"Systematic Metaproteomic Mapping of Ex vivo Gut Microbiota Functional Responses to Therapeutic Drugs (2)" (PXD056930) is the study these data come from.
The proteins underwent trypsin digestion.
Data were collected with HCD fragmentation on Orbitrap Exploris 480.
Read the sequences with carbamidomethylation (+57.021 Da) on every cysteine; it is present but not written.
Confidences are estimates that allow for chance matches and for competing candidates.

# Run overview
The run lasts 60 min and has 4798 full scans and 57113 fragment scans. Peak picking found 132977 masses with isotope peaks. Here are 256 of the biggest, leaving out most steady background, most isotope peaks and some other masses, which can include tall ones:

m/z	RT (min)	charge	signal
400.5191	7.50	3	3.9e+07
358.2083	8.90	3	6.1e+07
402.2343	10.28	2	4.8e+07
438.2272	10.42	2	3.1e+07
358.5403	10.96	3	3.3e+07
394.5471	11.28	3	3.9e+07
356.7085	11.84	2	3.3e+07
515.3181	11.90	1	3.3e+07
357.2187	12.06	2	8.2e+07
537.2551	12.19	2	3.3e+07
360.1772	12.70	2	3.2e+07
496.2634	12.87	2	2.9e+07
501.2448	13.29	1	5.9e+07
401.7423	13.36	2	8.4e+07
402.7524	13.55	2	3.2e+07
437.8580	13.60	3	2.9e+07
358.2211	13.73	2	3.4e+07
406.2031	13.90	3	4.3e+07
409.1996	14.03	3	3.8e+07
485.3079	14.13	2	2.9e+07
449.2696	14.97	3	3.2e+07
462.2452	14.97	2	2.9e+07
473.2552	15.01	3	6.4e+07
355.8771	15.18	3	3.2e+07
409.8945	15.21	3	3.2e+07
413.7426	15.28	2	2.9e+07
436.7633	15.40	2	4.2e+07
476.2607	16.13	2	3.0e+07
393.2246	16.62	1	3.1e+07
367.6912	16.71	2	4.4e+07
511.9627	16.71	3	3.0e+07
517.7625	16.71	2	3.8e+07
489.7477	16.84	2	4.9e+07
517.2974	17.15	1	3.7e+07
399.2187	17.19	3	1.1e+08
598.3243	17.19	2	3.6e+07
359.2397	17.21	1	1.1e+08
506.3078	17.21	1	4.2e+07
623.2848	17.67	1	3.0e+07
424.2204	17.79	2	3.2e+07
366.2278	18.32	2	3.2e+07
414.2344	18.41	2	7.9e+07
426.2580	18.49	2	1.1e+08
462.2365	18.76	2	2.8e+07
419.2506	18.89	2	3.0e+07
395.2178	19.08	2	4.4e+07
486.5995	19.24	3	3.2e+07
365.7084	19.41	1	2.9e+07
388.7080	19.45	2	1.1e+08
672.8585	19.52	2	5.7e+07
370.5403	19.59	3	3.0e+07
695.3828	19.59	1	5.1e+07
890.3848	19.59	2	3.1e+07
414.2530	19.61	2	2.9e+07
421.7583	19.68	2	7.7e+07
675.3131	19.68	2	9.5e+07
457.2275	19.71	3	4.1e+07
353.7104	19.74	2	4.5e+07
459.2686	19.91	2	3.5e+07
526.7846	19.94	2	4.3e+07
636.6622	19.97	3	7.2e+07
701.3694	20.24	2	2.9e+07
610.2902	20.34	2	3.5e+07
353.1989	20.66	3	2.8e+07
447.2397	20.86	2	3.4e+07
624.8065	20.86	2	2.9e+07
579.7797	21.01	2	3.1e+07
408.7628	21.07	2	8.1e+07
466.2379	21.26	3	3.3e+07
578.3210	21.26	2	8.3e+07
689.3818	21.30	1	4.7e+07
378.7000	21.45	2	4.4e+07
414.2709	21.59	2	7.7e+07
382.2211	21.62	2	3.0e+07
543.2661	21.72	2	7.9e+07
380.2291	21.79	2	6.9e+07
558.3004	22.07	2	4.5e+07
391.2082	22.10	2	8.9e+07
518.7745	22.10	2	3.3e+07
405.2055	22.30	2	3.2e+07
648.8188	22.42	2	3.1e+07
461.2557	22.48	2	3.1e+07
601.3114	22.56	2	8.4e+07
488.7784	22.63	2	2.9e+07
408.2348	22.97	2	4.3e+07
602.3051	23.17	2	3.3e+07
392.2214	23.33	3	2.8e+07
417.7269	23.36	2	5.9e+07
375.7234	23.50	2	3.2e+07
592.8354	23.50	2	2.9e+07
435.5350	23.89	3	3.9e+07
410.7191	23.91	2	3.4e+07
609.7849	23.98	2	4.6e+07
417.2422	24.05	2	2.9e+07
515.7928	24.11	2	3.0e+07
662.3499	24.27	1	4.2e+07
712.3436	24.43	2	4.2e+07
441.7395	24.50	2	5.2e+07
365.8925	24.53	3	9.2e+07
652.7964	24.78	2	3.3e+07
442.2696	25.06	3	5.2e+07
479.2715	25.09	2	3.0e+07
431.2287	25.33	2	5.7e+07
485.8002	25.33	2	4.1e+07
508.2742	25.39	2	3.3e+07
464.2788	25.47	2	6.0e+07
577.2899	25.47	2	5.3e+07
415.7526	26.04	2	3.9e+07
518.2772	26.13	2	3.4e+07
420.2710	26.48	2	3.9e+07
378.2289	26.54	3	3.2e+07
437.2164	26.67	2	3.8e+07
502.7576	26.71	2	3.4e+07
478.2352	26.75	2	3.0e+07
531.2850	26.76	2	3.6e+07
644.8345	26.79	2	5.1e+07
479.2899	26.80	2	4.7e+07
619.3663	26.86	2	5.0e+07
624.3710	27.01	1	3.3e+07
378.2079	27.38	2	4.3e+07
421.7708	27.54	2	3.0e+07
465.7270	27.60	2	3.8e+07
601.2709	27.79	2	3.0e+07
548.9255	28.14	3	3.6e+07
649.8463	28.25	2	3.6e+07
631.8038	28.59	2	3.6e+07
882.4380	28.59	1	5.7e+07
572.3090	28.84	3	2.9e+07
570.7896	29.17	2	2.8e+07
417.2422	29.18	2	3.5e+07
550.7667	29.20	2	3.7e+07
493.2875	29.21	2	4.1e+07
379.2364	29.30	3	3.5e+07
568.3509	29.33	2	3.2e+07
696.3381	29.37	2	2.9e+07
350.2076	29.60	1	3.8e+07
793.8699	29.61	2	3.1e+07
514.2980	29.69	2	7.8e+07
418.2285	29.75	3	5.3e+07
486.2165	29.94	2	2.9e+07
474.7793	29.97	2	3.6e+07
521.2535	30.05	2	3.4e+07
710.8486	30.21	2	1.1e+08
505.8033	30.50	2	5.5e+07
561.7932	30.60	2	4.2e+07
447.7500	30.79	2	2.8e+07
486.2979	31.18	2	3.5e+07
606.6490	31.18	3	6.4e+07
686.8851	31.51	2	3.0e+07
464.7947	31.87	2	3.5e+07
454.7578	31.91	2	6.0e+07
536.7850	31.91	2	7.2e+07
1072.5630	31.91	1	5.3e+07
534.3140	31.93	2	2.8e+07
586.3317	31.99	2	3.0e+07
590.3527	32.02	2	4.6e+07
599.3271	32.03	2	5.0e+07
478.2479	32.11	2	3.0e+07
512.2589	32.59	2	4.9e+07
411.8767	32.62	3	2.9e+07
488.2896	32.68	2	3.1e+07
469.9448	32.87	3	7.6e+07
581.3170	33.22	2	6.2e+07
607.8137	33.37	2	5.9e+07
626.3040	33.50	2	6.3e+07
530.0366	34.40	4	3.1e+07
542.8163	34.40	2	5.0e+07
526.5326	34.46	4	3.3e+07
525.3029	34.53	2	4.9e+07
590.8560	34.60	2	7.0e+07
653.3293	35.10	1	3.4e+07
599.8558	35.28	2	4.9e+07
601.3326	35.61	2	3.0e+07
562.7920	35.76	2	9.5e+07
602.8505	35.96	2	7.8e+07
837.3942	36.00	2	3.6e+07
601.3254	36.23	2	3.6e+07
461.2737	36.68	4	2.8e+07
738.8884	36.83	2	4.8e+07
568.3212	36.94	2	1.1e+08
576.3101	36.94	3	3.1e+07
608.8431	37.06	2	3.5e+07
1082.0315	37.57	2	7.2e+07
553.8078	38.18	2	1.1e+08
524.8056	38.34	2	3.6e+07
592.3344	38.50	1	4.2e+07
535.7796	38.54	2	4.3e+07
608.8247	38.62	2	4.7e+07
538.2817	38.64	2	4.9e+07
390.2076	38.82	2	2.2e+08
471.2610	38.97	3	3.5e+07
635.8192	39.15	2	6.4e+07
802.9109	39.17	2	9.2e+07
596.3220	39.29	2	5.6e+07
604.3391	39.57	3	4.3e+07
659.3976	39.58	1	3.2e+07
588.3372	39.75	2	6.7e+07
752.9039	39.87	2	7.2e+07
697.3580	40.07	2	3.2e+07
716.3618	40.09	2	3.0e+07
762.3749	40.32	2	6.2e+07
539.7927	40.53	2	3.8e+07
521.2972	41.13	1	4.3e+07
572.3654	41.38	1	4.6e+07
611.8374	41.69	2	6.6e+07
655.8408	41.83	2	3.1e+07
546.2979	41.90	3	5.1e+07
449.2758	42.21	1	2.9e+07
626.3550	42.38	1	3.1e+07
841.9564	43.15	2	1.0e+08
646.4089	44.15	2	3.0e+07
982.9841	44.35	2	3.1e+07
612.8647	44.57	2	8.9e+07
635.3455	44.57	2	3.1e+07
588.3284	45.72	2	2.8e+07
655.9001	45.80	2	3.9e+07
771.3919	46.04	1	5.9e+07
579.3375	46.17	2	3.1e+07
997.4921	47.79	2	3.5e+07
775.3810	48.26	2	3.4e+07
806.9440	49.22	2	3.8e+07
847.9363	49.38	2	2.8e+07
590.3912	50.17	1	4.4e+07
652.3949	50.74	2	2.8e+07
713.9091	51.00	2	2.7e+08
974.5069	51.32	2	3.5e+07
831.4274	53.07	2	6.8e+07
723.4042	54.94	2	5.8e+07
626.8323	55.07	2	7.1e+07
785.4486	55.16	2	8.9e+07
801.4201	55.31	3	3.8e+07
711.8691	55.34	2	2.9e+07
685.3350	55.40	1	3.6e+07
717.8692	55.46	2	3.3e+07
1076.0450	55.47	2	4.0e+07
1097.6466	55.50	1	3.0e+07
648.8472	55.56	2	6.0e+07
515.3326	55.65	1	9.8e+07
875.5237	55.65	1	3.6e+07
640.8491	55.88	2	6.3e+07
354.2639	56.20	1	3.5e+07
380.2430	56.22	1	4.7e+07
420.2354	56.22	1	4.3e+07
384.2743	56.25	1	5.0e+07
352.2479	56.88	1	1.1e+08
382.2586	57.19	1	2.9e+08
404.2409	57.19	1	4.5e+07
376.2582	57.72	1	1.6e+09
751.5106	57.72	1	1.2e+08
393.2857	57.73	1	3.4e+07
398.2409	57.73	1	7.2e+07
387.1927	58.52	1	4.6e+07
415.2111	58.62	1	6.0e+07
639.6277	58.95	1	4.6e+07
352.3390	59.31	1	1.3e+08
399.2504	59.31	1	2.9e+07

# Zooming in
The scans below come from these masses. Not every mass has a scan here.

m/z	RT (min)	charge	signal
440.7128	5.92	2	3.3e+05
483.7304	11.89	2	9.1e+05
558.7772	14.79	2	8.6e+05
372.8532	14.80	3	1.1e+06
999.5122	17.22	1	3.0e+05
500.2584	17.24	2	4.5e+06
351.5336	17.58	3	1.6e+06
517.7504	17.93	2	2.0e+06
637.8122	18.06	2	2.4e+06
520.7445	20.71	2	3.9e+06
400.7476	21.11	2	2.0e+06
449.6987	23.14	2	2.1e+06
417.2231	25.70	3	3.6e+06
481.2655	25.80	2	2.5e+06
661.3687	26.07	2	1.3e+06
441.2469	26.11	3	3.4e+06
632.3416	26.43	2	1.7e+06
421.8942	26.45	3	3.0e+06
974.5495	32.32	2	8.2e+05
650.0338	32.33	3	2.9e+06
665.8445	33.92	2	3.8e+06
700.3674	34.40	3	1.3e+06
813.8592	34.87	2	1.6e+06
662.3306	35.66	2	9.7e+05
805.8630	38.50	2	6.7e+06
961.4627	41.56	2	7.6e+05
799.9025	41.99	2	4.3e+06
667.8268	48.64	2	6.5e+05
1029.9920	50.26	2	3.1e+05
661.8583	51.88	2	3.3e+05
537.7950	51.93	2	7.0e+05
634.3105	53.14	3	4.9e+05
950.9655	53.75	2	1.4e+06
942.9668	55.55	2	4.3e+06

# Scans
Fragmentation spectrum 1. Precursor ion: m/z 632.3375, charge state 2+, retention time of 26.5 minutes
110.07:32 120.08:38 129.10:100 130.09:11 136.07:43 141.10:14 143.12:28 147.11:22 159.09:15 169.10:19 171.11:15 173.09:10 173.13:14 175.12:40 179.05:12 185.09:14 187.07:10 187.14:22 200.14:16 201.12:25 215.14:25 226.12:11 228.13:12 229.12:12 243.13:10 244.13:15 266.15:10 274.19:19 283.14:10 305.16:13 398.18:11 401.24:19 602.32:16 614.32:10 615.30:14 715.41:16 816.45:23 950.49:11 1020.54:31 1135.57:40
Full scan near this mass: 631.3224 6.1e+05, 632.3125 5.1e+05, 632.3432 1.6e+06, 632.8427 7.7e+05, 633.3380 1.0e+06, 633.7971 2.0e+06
Identified fragments: nothing assigned
Possible identities: unidentified

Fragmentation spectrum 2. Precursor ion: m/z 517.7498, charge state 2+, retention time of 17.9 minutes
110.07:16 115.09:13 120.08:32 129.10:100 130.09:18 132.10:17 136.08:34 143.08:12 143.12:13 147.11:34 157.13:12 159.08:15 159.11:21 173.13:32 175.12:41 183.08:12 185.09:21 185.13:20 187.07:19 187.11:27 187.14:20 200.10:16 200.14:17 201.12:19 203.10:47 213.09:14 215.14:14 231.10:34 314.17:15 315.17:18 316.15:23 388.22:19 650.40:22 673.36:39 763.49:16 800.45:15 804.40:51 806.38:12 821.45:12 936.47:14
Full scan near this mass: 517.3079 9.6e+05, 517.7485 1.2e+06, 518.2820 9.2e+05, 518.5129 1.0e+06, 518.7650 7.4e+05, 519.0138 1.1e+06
Identified fragments: 175.12 y1 | 673.36 y6 | 804.40 y7 | 231.10 b2 | 213.09 b2-H2O | 203.10 a2
Possible identities:
  TEMGALQER	favoured, 65%
  another sequence or form	outside chance, 35%

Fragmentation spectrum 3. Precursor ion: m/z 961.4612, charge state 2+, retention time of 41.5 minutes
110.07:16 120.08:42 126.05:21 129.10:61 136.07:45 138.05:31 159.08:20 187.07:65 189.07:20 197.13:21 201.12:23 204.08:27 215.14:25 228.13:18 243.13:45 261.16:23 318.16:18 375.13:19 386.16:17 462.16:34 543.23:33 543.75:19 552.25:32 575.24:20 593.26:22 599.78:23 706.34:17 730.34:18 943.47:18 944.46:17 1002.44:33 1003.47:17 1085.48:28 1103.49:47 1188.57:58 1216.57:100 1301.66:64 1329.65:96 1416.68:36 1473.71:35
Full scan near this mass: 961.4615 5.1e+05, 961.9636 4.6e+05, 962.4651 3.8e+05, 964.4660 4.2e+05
Identified fragments: 318.16 y3 | 593.26 y6 | 706.34 y7 | 1002.44 b9 | 1103.49 b10 | 552.25 b10^2 | 1216.57 b11 | 1329.65 b12 | 1416.68 b13 | 1473.71 b14 | 243.13 y2-H2O | 1085.48 b10-H2O | 599.78 b11-H2O^2 | 1188.57 a11 | 1301.66 a12 | 159.08 int. GE-CO | 187.07 int. GE | 189.07 int. GM | 197.13 int. TI-H2O | 201.12 int. IS | 215.14 int. TI | 375.13 int. GMGE
Possible identities:
  VRTDEESGQTIISGMGEL	probable, 90%

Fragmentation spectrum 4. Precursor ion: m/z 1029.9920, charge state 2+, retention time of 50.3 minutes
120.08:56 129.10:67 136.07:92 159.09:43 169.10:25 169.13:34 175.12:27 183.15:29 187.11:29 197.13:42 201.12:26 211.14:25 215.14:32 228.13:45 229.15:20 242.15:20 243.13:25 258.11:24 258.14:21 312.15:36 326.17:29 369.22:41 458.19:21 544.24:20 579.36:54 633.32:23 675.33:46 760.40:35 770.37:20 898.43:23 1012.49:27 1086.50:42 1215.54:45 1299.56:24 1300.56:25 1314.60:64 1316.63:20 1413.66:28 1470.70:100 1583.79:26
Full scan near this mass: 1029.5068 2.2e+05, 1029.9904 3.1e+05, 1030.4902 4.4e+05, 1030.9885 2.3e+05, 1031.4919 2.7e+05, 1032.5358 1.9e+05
Identified fragments: 770.37 y6 | 898.43 y7 | 1086.50 y9 | 1215.54 y10 | 1314.60 y11 | 1413.66 y12 | 1470.70 y13 | 1583.79 y14 | 458.19 b5-H2O | 1012.49 b11-H2O | 120.08 imm(F) | 136.07 imm(Y)
Possible identities:
  GTDTTIGVVEGMQFDRGYL	probable, 90%

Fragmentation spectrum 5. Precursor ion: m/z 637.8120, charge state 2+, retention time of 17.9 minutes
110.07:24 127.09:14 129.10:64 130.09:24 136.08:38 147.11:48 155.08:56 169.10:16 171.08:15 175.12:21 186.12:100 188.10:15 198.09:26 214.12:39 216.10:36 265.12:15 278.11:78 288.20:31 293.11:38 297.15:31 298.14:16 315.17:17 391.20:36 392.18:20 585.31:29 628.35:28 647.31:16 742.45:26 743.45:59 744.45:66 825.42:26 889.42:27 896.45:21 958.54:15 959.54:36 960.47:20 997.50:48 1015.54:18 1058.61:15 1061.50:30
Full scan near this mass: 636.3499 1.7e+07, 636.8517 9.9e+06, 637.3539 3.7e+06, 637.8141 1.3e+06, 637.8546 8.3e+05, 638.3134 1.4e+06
Identified fragments: 175.12 y1 | 288.20 y2 | 889.42 y8 | 1061.50 y10 | 214.12 b2 | 315.17 b3 | 825.42 y8-CH4SO | 896.45 y9-CH4SO | 997.50 y10-CH4SO | 297.15 b3-H2O | 298.14 b3-NH3 | 186.12 a2
Possible identities:
  NVTAGANPM(+15.99)DIR	secure, 99%

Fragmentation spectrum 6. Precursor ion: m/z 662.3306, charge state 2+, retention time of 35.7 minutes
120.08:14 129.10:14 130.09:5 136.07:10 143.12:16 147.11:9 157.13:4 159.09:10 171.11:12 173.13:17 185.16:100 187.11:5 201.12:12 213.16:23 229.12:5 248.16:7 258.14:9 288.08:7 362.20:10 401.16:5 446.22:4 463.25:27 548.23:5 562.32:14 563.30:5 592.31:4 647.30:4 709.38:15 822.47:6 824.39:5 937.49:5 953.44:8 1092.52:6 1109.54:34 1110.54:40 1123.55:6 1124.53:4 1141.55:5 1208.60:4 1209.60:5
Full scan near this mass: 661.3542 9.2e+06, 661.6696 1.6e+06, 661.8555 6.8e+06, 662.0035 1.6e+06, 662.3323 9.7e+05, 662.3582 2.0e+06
Identified fragments: 147.11 y1 | 248.16 y2 | 592.31 y6 | 824.39 y8 | 953.44 y9 | 1123.55 y11 | 201.12 b2 | 258.14 b3 | 129.10 y1-H2O | 130.09 y1-NH3 | 173.13 a2
Possible identities:
  SLGIETMGGVMTK	probable, 90%

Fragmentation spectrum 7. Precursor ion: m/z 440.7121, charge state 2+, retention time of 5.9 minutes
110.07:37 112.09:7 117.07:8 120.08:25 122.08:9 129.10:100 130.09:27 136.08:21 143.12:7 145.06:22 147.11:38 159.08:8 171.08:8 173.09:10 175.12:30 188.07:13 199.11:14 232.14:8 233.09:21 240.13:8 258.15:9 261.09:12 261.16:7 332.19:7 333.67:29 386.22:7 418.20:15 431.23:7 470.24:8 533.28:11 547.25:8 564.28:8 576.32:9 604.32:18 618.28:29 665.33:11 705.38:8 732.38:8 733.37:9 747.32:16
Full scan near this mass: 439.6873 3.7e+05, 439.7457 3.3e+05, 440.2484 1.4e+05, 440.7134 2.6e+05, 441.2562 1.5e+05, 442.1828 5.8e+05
Identified fragments: 147.11 y1 | 261.16 y3 | 332.19 y4 | 564.28 y6 | 665.33 y7 | 145.06 b2 | 129.10 y1-H2O | 130.09 y1-NH3 | 547.25 y6-NH3 | 117.07 a2
Possible identities:
  SGATTMAGGK	secure, 99%

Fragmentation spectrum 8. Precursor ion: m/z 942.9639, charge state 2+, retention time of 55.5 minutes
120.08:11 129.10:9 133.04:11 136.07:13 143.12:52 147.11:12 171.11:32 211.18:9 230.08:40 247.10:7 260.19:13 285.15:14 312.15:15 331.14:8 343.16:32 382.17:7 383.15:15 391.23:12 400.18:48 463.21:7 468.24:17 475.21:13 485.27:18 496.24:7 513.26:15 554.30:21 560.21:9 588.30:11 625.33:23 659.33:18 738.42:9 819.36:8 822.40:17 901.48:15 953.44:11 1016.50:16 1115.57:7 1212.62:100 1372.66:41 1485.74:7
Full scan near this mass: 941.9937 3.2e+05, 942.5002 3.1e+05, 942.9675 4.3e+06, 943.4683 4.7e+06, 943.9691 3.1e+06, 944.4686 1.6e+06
Identified fragments: 147.11 y1 | 260.19 y2 | 391.23 y3 | 554.30 y4 | 625.33 y5 | 738.42 y6 | 901.48 y7 | 1016.50 y8 | 1115.57 y9 | 1212.62 y10 | 1372.66 y11 | 1485.74 y12 | 171.11 b2 | 285.15 b3 | 400.18 b4 | 513.26 b5 | 129.10 y1-H2O | 382.17 b4-H2O | 383.15 b4-NH3 | 496.24 b5-NH3 | 143.12 a2 | 485.27 a5 | 230.08 int. ND | 312.15 int. PVD | 343.16 int. IND | 463.21 int. DYLA | 475.21 int. PVDY | 588.30 int. PVDYL | 659.33 int. PVDYLA | 133.04 imm(C(cam)) | 136.07 imm(Y)
Possible identities:
  GINDLCPVDYLAYMLK	secure, 99%

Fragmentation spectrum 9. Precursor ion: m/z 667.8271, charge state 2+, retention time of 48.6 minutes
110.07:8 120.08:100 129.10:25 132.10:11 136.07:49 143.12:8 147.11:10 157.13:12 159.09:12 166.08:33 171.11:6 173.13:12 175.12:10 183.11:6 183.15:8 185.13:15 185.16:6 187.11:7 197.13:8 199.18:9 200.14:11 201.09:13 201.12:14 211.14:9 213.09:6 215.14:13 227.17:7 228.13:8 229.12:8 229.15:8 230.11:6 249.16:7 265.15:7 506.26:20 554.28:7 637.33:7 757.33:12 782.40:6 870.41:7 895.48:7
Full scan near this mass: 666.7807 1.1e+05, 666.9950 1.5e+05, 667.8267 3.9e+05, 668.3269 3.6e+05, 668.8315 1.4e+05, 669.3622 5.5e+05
Identified fragments: 166.08 y1 | 265.15 y2 | 185.13 b2 | 757.33 b8 | 870.41 b9 | 157.13 a2 | 120.08 imm(F)
Possible identities:
  ALAEAGEDIAEVF	probable, 85%
  another sequence or form	outside chance, 15%

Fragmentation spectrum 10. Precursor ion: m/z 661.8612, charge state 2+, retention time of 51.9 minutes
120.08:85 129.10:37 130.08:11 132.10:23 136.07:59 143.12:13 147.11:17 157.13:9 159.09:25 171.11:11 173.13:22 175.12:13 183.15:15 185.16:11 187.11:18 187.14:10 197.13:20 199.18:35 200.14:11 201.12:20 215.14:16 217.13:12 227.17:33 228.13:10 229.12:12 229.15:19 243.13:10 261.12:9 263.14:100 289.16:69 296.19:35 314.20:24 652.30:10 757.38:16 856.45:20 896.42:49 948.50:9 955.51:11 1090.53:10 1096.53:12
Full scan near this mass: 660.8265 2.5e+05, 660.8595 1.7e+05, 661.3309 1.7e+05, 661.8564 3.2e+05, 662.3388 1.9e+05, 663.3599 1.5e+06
Identified fragments: 175.12 y1 | 289.16 y2 | 652.30 y5 | 896.42 y7 | 1096.53 y9 | 227.17 b2 | 314.20 b3 | 296.19 b3-H2O | 199.18 a2 | 120.08 imm(F)
Possible identities:
  LLSIPFTFN(+0.98)NR	probable, 95%

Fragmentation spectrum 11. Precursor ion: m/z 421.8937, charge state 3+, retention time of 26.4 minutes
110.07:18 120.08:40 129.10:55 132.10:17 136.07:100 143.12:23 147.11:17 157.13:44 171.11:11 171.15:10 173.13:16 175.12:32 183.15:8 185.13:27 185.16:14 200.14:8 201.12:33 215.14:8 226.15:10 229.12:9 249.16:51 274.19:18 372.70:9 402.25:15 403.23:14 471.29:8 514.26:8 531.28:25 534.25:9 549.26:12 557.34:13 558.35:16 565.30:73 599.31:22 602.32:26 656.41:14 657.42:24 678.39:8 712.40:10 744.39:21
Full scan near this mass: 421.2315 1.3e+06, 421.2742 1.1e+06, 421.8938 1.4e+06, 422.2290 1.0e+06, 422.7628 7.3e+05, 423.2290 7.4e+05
Identified fragments: nothing assigned
Possible identities: no reliable match

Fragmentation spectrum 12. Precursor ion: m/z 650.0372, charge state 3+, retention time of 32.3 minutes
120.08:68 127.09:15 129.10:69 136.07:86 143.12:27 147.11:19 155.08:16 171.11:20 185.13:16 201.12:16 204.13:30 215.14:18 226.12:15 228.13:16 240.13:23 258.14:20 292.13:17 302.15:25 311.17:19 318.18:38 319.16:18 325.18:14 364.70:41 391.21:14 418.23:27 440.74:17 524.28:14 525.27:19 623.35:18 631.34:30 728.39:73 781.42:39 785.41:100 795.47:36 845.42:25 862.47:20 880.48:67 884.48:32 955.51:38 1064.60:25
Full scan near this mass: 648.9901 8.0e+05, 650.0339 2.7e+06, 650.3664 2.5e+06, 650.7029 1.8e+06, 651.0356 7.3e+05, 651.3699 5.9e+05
Identified fragments: 147.11 y1 | 204.13 y2 | 319.16 y3 | 418.23 y4 | 631.34 y7 | 728.39 y8 | 364.70 y8^2 | 785.41 y9 | 884.48 y10 | 955.51 y11 | 258.14 b2 | 781.42 b7 | 391.21 b7^2 | 880.48 b8 | 440.74 b8^2 | 1064.60 b10 | 129.10 y1-H2O | 240.13 b2-H2O | 318.18 b6-H2O^2 | 862.47 b8-H2O | 127.09 int. GP-CO | 143.12 int. VA-CO | 155.08 int. GP | 171.11 int. VA | 185.13 int. IA | 226.12 int. PQ | 228.13 int. QV | 311.17 int. VGPG | 325.18 int. PQV | 524.28 int. PQVAQ | 525.27 int. PGGVVD | 623.35 int. PQVAQV
Possible identities:
  EKPQVAQVIAVGPGGVVDGK	secure, 99%

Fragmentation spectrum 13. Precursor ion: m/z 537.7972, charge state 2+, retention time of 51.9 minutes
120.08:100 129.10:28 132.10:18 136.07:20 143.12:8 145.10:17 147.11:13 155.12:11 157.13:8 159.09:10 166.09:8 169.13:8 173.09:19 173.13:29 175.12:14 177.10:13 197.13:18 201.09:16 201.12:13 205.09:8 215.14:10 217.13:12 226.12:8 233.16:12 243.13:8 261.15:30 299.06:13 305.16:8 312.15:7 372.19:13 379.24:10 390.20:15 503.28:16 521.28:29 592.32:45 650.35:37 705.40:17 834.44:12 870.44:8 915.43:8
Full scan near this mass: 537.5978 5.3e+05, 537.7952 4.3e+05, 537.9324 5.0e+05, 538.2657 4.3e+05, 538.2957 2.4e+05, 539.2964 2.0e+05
Identified fragments: 147.11 y1 | 261.15 y2 | 390.20 y3 | 503.28 y4 | 650.35 y5 | 312.15 b3 | 129.10 y1-H2O | 372.19 y3-H2O | 197.13 a2 | 120.08 imm(F)
Possible identities:
  (-17.03)-QLSIFLENK	probable, 95%

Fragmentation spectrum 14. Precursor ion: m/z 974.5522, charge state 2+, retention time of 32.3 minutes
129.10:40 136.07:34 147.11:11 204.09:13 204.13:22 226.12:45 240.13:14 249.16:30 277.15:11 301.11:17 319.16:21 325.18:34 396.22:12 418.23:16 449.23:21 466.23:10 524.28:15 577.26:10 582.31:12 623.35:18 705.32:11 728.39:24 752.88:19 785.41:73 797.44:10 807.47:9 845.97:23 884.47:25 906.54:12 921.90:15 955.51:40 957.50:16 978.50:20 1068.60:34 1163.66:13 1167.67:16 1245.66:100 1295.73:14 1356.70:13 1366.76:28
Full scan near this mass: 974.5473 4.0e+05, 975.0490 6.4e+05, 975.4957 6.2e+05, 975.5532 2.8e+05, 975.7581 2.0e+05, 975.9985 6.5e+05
The same neutral mass as scan 12, in a different charge state and at about the same time. Recurring here: that scan's y1, y2, y3, y4, y8, y9, y10 and y11.
Identified fragments: 147.11 y1 | 204.13 y2 | 319.16 y3 | 418.23 y4 | 728.39 y8 | 785.41 y9 | 884.47 y10 | 955.51 y11 | 1068.60 y12 | 1167.67 y13 | 1295.73 y14 | 1366.76 y15 | 845.97 y18^2 | 1163.66 b11 | 129.10 y1-H2O | 240.13 b2-H2O | 466.23 b4-NH3 | 226.12 int. PQ | 325.18 int. PQV | 396.22 int. PQVA | 524.28 int. PQVAQ | 623.35 int. PQVAQV
Possible identities:
  EKPQVAQVIAVGPGGVVDGK	secure, 99%

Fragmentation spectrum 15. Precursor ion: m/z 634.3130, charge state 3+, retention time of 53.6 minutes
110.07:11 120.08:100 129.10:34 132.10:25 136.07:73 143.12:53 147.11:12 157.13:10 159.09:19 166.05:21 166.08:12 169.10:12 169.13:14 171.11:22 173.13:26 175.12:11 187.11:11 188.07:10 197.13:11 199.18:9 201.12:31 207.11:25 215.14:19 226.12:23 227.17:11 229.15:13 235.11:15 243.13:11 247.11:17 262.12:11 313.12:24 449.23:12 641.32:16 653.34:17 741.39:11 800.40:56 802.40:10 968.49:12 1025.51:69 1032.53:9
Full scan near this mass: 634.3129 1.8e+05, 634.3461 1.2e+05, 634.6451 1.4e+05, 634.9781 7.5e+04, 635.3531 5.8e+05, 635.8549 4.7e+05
Identified fragments: nothing assigned
Possible identities: unknown

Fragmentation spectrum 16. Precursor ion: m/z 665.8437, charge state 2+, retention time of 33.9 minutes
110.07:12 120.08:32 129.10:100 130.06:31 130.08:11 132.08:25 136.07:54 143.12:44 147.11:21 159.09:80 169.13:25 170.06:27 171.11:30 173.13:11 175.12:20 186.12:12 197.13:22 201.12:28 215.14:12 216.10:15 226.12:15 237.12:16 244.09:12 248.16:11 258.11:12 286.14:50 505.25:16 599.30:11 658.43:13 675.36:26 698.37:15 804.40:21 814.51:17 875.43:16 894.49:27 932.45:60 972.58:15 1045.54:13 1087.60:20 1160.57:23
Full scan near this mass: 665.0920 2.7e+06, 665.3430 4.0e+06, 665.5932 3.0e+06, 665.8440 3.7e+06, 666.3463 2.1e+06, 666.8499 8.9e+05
Identified fragments: 175.12 y1 | 505.25 y4 | 675.36 y6 | 804.40 y7 | 875.43 y8 | 932.45 y9 | 1045.54 y10 | 1160.57 y11 | 171.11 b2 | 286.14 b3 | 143.12 a2 | 258.11 int. GAE
Possible identities:
  AVDLGAEGIGLCR	secure, 99%

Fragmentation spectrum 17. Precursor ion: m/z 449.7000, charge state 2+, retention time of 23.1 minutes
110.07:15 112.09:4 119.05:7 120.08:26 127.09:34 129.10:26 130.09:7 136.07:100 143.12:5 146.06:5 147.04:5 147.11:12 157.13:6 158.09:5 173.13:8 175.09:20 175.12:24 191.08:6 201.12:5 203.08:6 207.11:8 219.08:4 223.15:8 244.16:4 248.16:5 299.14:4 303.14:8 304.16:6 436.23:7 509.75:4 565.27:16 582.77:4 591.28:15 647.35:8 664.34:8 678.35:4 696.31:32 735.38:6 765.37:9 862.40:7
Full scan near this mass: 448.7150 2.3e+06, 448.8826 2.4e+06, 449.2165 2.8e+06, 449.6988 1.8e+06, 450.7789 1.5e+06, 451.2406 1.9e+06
Identified fragments: 175.12 y1 | 436.23 y3 | 565.27 y4 | 696.31 y5 | 203.08 b2 | 158.09 y1-NH3 | 175.09 a2 | 112.09 imm(R-NH3) | 120.08 imm(F)
Possible identities:
  AMMENFR	favoured, 75%
  another sequence or form	outside chance, 25%

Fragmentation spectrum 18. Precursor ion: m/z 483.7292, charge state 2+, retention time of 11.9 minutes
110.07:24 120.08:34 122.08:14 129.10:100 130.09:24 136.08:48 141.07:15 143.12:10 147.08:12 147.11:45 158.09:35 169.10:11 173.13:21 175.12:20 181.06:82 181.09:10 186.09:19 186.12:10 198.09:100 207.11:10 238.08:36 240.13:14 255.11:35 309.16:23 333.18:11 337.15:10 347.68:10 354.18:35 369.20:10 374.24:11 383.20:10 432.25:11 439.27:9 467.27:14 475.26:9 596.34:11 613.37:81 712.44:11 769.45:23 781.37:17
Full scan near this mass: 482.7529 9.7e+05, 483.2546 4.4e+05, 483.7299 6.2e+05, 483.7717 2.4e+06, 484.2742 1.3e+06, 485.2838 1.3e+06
Identified fragments: 147.11 y1 | 333.18 y3 | 781.37 y7 | 186.09 b2 | 129.10 y1-H2O | 130.09 y1-NH3 | 158.09 a2 | 136.08 imm(Y)
Possible identities:
  NAGYEVGEK	secure, 98%

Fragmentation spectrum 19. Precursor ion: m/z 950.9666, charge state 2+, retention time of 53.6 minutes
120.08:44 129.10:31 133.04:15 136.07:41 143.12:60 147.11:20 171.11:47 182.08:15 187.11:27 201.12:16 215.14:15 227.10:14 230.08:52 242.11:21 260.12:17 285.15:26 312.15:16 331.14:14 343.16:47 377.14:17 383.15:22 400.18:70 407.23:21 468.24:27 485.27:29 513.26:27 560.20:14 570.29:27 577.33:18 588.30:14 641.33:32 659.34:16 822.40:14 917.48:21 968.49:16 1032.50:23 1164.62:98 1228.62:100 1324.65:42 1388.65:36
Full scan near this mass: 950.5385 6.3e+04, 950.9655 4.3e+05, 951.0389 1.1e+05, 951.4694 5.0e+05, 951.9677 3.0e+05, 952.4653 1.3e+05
Relative to scan 8, the neutral mass is about 16.01 Da heavier. The peaks in common include scan 8's b2, b3, b4, b5 and y1. Moved by the same mass: scan 8's y3 to 407.23, y4 to 570.29, y5 to 641.33, y7 to 917.48, y8 to 1032.50.
Identified fragments: 147.11 y1 | 407.23 y3 | 570.29 y4 | 641.33 y5 | 917.48 y7 | 1032.50 y8 | 1228.62 y10 | 1388.65 y11 | 171.11 b2 | 285.15 b3 | 400.18 b4 | 513.26 b5 | 129.10 y1-H2O | 577.33 y5-CH4SO | 968.49 y8-CH4SO | 1164.62 y10-CH4SO | 1324.65 y11-CH4SO | 383.15 b4-NH3 | 143.12 a2 | 485.27 a5 | 230.08 int. ND | 312.15 int. PVD | 343.16 int. IND | 588.30 int. PVDYL | 659.34 int. PVDYLA | 133.04 imm(C(cam)) | 136.07 imm(Y)
Possible identities:
  GINDLCPVDYLAYM(+15.99)LK	secure, 99%

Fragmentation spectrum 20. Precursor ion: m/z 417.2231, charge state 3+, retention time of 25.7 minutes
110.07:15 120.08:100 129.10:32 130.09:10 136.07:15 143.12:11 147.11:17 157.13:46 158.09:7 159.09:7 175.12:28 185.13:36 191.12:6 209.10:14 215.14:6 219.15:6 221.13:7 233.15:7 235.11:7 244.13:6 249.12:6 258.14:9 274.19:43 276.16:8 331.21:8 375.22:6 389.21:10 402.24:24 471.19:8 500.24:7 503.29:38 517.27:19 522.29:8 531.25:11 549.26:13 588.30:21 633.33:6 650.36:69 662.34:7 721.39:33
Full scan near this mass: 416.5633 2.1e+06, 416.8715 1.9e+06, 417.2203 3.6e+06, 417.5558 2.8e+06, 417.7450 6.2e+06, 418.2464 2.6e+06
Identified fragments: 175.12 y1 | 274.19 y2 | 389.21 y3 | 517.27 y4 | 588.30 y5 | 244.13 b2 | 549.26 b5 | 662.34 b6 | 158.09 y1-NH3 | 500.24 y4-NH3 | 531.25 b5-H2O | 120.08 imm(F)
Possible identities:
  KDGFTLAQDVR	secure, 99%

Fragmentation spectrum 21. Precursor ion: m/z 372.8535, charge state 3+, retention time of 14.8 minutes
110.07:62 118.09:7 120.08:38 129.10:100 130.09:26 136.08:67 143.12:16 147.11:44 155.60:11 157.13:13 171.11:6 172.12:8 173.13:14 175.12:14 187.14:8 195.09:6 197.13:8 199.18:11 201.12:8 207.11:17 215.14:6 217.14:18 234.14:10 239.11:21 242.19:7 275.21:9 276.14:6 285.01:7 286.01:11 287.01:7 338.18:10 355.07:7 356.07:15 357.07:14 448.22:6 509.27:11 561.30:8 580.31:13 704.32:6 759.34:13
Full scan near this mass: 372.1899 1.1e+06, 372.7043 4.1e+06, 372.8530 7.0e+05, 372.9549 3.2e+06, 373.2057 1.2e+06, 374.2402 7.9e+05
Identified fragments: 175.12 y1 | 207.11 y3^2 | 759.34 y7 | 704.32 b7 | 217.14 a2 | 110.07 imm(H)
Possible identities:
  MILGSDSHTR	probable, 90%

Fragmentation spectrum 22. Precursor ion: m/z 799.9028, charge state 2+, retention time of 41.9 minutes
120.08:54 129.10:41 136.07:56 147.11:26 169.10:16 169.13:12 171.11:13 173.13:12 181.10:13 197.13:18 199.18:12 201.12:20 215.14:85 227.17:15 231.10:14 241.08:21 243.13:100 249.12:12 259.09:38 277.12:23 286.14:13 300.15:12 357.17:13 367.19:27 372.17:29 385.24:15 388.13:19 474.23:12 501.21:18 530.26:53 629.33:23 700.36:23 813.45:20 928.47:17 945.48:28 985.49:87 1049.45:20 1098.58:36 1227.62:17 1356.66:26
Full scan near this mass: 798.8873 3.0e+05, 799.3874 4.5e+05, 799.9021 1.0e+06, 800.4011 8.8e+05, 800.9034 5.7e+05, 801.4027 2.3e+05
Identified fragments: 147.11 y1 | 367.19 y3 | 530.26 y4 | 629.33 y5 | 700.36 y6 | 813.45 y7 | 928.47 y8 | 985.49 y9 | 1098.58 y10 | 1227.62 y11 | 1356.66 y12 | 243.13 b2 | 372.17 b3 | 501.21 b4 | 129.10 y1-H2O | 215.14 a2 | 171.11 int. LG | 231.10 int. EE-CO | 241.08 int. EE-H2O | 259.09 int. EE | 286.14 int. LGD | 300.15 int. ELG | 357.17 int. GDLA | 388.13 int. EEE | 136.07 imm(Y)
Possible identities:
  IEEELGDLAVYGYK	secure, 99%

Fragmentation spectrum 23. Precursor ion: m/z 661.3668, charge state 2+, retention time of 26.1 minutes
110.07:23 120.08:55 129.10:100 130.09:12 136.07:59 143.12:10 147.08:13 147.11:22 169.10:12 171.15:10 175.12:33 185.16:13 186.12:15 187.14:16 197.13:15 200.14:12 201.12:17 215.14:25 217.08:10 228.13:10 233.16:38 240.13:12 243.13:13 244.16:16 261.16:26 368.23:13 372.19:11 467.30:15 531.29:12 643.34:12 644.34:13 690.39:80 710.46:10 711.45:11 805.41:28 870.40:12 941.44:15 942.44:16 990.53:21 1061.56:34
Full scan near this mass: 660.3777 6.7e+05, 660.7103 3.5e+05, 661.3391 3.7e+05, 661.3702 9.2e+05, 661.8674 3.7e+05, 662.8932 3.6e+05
Identified fragments: 175.12 y1 | 690.39 y6 | 805.41 y7 | 990.53 y9 | 1061.56 y10 | 531.29 y10^2 | 261.16 b2 | 233.16 a2 | 186.12 int. GK | 197.13 int. PV | 372.19 int. AGKD | 120.08 imm(F) | 136.07 imm(Y)
Possible identities:
  FLAGKDPVYVGR	uncertain, 40%
  FIAGKDPVYVGR	uncertain, 40%
  another sequence or form	outside chance, 20%

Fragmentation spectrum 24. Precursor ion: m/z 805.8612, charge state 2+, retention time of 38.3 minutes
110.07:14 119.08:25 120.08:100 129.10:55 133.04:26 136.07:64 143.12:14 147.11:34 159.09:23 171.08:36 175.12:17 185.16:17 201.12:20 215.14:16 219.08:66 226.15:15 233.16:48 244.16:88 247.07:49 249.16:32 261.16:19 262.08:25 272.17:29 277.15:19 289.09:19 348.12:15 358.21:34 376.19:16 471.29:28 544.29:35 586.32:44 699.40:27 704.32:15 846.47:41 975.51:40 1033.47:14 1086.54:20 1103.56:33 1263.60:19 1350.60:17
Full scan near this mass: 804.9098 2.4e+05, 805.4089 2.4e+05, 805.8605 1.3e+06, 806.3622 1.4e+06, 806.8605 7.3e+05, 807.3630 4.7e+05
Identified fragments: 147.11 y1 | 244.16 y2 | 358.21 y3 | 471.29 y4 | 586.32 y5 | 699.40 y6 | 846.47 y7 | 975.51 y8 | 1103.56 y9 | 1263.60 y10 | 247.07 b2 | 348.12 b3 | 129.10 y1-H2O | 226.15 y2-H2O | 1086.54 y9-NH3 | 219.08 a2 | 233.16 int. FI-CO | 261.16 int. FI | 262.08 int. TC | 289.09 int. CQ | 376.19 int. FID | 120.08 imm(F) | 133.04 imm(C(cam))
Possible identities:
  DMTCQEFIDLNPK	secure, 99%

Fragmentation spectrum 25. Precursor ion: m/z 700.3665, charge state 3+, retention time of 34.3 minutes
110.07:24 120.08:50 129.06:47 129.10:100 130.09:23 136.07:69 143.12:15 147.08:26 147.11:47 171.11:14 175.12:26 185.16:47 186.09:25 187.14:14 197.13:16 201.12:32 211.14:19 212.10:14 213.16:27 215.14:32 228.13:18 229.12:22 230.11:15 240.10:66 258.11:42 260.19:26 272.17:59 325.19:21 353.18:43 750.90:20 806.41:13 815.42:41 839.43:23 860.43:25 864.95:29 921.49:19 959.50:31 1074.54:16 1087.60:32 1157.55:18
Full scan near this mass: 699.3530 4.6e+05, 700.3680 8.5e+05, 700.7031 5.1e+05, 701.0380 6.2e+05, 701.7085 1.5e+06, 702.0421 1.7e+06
Identified fragments: 147.11 y1 | 260.19 y2 | 860.43 y7 | 959.50 y8 | 1087.60 y9 | 750.90 y13^2 | 815.42 y14^2 | 864.95 y15^2 | 921.49 y16^2 | 258.11 b2 | 129.10 y1-H2O | 130.09 y1-NH3 | 806.41 y14-H2O^2 | 240.10 b2-H2O | 353.18 b3-H2O | 230.11 a2
Possible identities:
  EQLVEANDIKVEQEDVLK	secure, 99%

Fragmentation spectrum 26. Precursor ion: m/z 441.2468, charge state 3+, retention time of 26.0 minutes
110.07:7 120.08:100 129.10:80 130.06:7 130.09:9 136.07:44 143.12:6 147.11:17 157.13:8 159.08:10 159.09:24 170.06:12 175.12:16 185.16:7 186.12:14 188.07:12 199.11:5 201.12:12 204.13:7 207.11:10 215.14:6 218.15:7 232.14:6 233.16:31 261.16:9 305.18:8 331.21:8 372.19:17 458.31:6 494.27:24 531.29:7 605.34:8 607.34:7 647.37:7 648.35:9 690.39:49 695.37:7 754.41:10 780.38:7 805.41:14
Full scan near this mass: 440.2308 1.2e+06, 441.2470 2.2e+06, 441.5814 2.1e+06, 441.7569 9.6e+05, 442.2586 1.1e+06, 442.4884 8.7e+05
Identified fragments: 175.12 y1 | 232.14 y2 | 331.21 y3 | 494.27 y4 | 690.39 y6 | 805.41 y7 | 531.29 y10^2 | 261.16 b2 | 233.16 a2 | 186.12 int. GK | 372.19 int. AGKD | 120.08 imm(F) | 136.07 imm(Y)
Possible identities:
  FLAGKDPVYVGR	uncertain, 50%
  FIAGKDPVYVGR	uncertain, 50%

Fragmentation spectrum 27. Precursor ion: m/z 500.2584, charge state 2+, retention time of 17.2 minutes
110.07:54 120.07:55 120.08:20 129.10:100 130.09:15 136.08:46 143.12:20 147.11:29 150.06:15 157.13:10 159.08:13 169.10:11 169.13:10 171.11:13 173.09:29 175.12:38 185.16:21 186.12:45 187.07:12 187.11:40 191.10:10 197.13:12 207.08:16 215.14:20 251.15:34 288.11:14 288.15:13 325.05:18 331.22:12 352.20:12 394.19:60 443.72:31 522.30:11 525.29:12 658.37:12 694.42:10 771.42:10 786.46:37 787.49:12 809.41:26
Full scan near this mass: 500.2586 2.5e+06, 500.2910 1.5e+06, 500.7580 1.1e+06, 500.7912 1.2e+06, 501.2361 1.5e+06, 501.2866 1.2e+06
Identified fragments: 120.07 y1 | 191.10 y2 | 443.72 y9^2 | 251.15 b2 | 352.20 b3 | 522.30 b5 | 809.41 b8 | 173.09 y2-H2O | 110.07 imm(H)
Possible identities:
  LHTGLTADAT	secure, 99%

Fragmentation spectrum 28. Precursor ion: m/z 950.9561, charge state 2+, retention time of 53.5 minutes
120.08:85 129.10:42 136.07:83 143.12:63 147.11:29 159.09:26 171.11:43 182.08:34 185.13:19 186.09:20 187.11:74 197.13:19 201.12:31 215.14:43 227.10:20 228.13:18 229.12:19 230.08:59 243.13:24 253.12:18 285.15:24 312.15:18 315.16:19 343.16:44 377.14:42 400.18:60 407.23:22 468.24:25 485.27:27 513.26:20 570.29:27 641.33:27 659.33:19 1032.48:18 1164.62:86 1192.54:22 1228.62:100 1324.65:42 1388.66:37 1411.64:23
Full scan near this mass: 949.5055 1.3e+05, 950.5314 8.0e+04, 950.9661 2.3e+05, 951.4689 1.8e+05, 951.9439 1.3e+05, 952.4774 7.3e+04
The same precursor as scan 19 and at about the same time. Shared peaks include that scan's b5, y1, y3, y4, y5, y8, y10 and y11.
Identified fragments: 147.11 y1 | 407.23 y3 | 570.29 y4 | 641.33 y5 | 1032.48 y8 | 1228.62 y10 | 1388.66 y11 | 171.11 b2 | 285.15 b3 | 400.18 b4 | 513.26 b5 | 129.10 y1-H2O | 1164.62 y10-CH4SO | 1324.65 y11-CH4SO | 143.12 a2 | 485.27 a5 | 312.15 int. PVD | 343.16 int. IND | 659.33 int. PVDYLA | 136.07 imm(Y)
Possible identities:
  GINDLCPVDYLAYM(+15.99)LK	probable, 90%

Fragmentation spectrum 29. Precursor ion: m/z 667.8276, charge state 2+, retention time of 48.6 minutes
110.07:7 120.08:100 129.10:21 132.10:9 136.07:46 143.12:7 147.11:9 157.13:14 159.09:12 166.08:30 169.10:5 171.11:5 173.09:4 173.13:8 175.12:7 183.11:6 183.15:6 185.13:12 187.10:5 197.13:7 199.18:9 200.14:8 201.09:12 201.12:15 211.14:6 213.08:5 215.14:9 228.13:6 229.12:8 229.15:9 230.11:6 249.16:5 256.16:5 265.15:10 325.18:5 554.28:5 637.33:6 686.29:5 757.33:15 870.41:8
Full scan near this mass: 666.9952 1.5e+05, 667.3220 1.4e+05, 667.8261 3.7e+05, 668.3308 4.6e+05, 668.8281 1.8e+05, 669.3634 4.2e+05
Same precursor as scan 9 and at about the same time. The peaks in common include that scan's b2, b8, b9, y1 and y2.
Identified fragments: 166.08 y1 | 265.15 y2 | 185.13 b2 | 256.16 b3 | 757.33 b8 | 870.41 b9 | 157.13 a2 | 173.09 int. AE-CO | 201.09 int. AE | 201.12 int. DI-CO | 229.12 int. DI | 120.08 imm(F)
Possible identities:
  ALAEAGEDIAEVF	secure, 99%

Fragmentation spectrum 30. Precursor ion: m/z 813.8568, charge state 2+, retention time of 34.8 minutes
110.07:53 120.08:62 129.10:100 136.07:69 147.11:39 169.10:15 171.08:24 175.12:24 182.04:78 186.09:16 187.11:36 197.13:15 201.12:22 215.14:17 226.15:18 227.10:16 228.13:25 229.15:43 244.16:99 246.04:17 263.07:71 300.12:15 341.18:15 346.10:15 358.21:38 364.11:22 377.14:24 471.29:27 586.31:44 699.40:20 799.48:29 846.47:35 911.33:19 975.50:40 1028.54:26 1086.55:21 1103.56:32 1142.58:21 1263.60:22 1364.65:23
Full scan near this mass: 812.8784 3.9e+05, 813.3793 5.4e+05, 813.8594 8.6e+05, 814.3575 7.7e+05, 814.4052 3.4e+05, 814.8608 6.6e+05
Compared with scan 24, this peptide measures about 15.99 Da heavier. Shared peaks include that scan's y3, y4, y5, y6, y7, y8, y9 and y10. Moved by the same mass: that scan's b2 to 263.07, b3 to 364.11.
Identified fragments: 147.11 y1 | 244.16 y2 | 358.21 y3 | 471.29 y4 | 586.31 y5 | 699.40 y6 | 846.47 y7 | 975.50 y8 | 1103.56 y9 | 1263.60 y10 | 1364.65 y11 | 263.07 b2 | 364.11 b3 | 129.10 y1-H2O | 226.15 y2-H2O | 341.18 y3-NH3 | 1086.55 y9-NH3 | 300.12 b3-CH4SO | 346.10 b3-H2O | 228.13 int. LN | 120.08 imm(F)
Possible identities:
  DM(+15.99)TCQEFIDLNPK	secure, 99%

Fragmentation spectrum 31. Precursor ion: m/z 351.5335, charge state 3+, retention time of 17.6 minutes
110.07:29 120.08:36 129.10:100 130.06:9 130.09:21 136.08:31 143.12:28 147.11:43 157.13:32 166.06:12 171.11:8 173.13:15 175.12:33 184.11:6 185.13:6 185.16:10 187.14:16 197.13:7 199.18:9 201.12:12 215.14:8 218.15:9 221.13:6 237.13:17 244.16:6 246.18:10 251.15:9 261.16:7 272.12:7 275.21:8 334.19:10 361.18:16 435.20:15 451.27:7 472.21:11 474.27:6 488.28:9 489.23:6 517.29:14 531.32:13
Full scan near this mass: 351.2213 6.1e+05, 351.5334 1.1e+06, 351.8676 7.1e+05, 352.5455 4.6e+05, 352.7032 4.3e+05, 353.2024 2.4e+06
Identified fragments: 175.12 y1 | 361.18 y3 | 489.23 y4 | 215.14 b2 | 451.27 b4 | 472.21 y4-NH3 | 197.13 b2-H2O | 334.19 b3-H2O | 187.14 a2 | 110.07 imm(H)
Possible identities:
  TIHVLQGER	secure, 99%

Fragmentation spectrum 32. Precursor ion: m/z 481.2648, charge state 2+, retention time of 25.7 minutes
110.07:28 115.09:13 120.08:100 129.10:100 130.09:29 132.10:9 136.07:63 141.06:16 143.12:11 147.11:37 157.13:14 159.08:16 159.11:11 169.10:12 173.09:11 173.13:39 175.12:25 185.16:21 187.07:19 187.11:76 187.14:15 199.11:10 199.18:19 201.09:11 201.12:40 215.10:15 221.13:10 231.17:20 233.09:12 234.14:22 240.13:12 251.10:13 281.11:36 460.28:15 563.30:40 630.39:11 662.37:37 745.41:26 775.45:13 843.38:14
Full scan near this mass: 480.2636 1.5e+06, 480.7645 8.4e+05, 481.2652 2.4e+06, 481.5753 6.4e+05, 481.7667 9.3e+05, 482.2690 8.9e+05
Identified fragments: 147.11 y1 | 234.14 y2 | 563.30 y5 | 662.37 y6 | 775.45 y7 | 187.07 b2 | 129.10 y1-H2O | 130.09 y1-NH3 | 159.08 a2
Possible identities:
  ADIVSEISK	secure, 99%

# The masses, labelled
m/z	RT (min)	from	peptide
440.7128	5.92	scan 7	SGATTMAGGK
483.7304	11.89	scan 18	NAGYEVGEK
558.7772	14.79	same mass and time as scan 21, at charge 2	MILGSDSHTR
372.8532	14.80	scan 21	MILGSDSHTR
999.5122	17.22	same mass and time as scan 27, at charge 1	LHTGLTADAT
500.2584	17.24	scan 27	LHTGLTADAT
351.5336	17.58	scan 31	TIHVLQGER
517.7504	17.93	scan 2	TEMGALQER (uncertain)
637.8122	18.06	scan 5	NVTAGANPM(+15.99)DIR
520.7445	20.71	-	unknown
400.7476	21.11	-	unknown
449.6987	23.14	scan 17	AMMENFR (uncertain)
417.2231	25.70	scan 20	KDGFTLAQDVR
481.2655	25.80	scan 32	ADIVSEISK
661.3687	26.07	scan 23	FLAGKDPVYVGR (I or L uncertain)
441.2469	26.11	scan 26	FLAGKDPVYVGR (I or L uncertain)
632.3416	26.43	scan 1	unknown
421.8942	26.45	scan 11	unknown
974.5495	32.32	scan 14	EKPQVAQVIAVGPGGVVDGK
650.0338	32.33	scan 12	EKPQVAQVIAVGPGGVVDGK
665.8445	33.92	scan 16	AVDLGAEGIGLCR
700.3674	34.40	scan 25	EQLVEANDIKVEQEDVLK
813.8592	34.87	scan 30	DM(+15.99)TCQEFIDLNPK
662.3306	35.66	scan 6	SLGIETMGGVMTK
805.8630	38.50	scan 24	DMTCQEFIDLNPK
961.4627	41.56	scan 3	VRTDEESGQTIISGMGEL
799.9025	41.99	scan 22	IEEELGDLAVYGYK
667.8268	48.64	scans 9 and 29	ALAEAGEDIAEVF
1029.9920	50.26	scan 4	GTDTTIGVVEGMQFDRGYL
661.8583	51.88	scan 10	LLSIPFTFN(+0.98)NR
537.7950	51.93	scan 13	(-17.03)-QLSIFLENK
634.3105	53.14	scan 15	unknown
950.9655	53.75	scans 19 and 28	GINDLCPVDYLAYM(+15.99)LK
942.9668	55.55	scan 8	GINDLCPVDYLAYMLK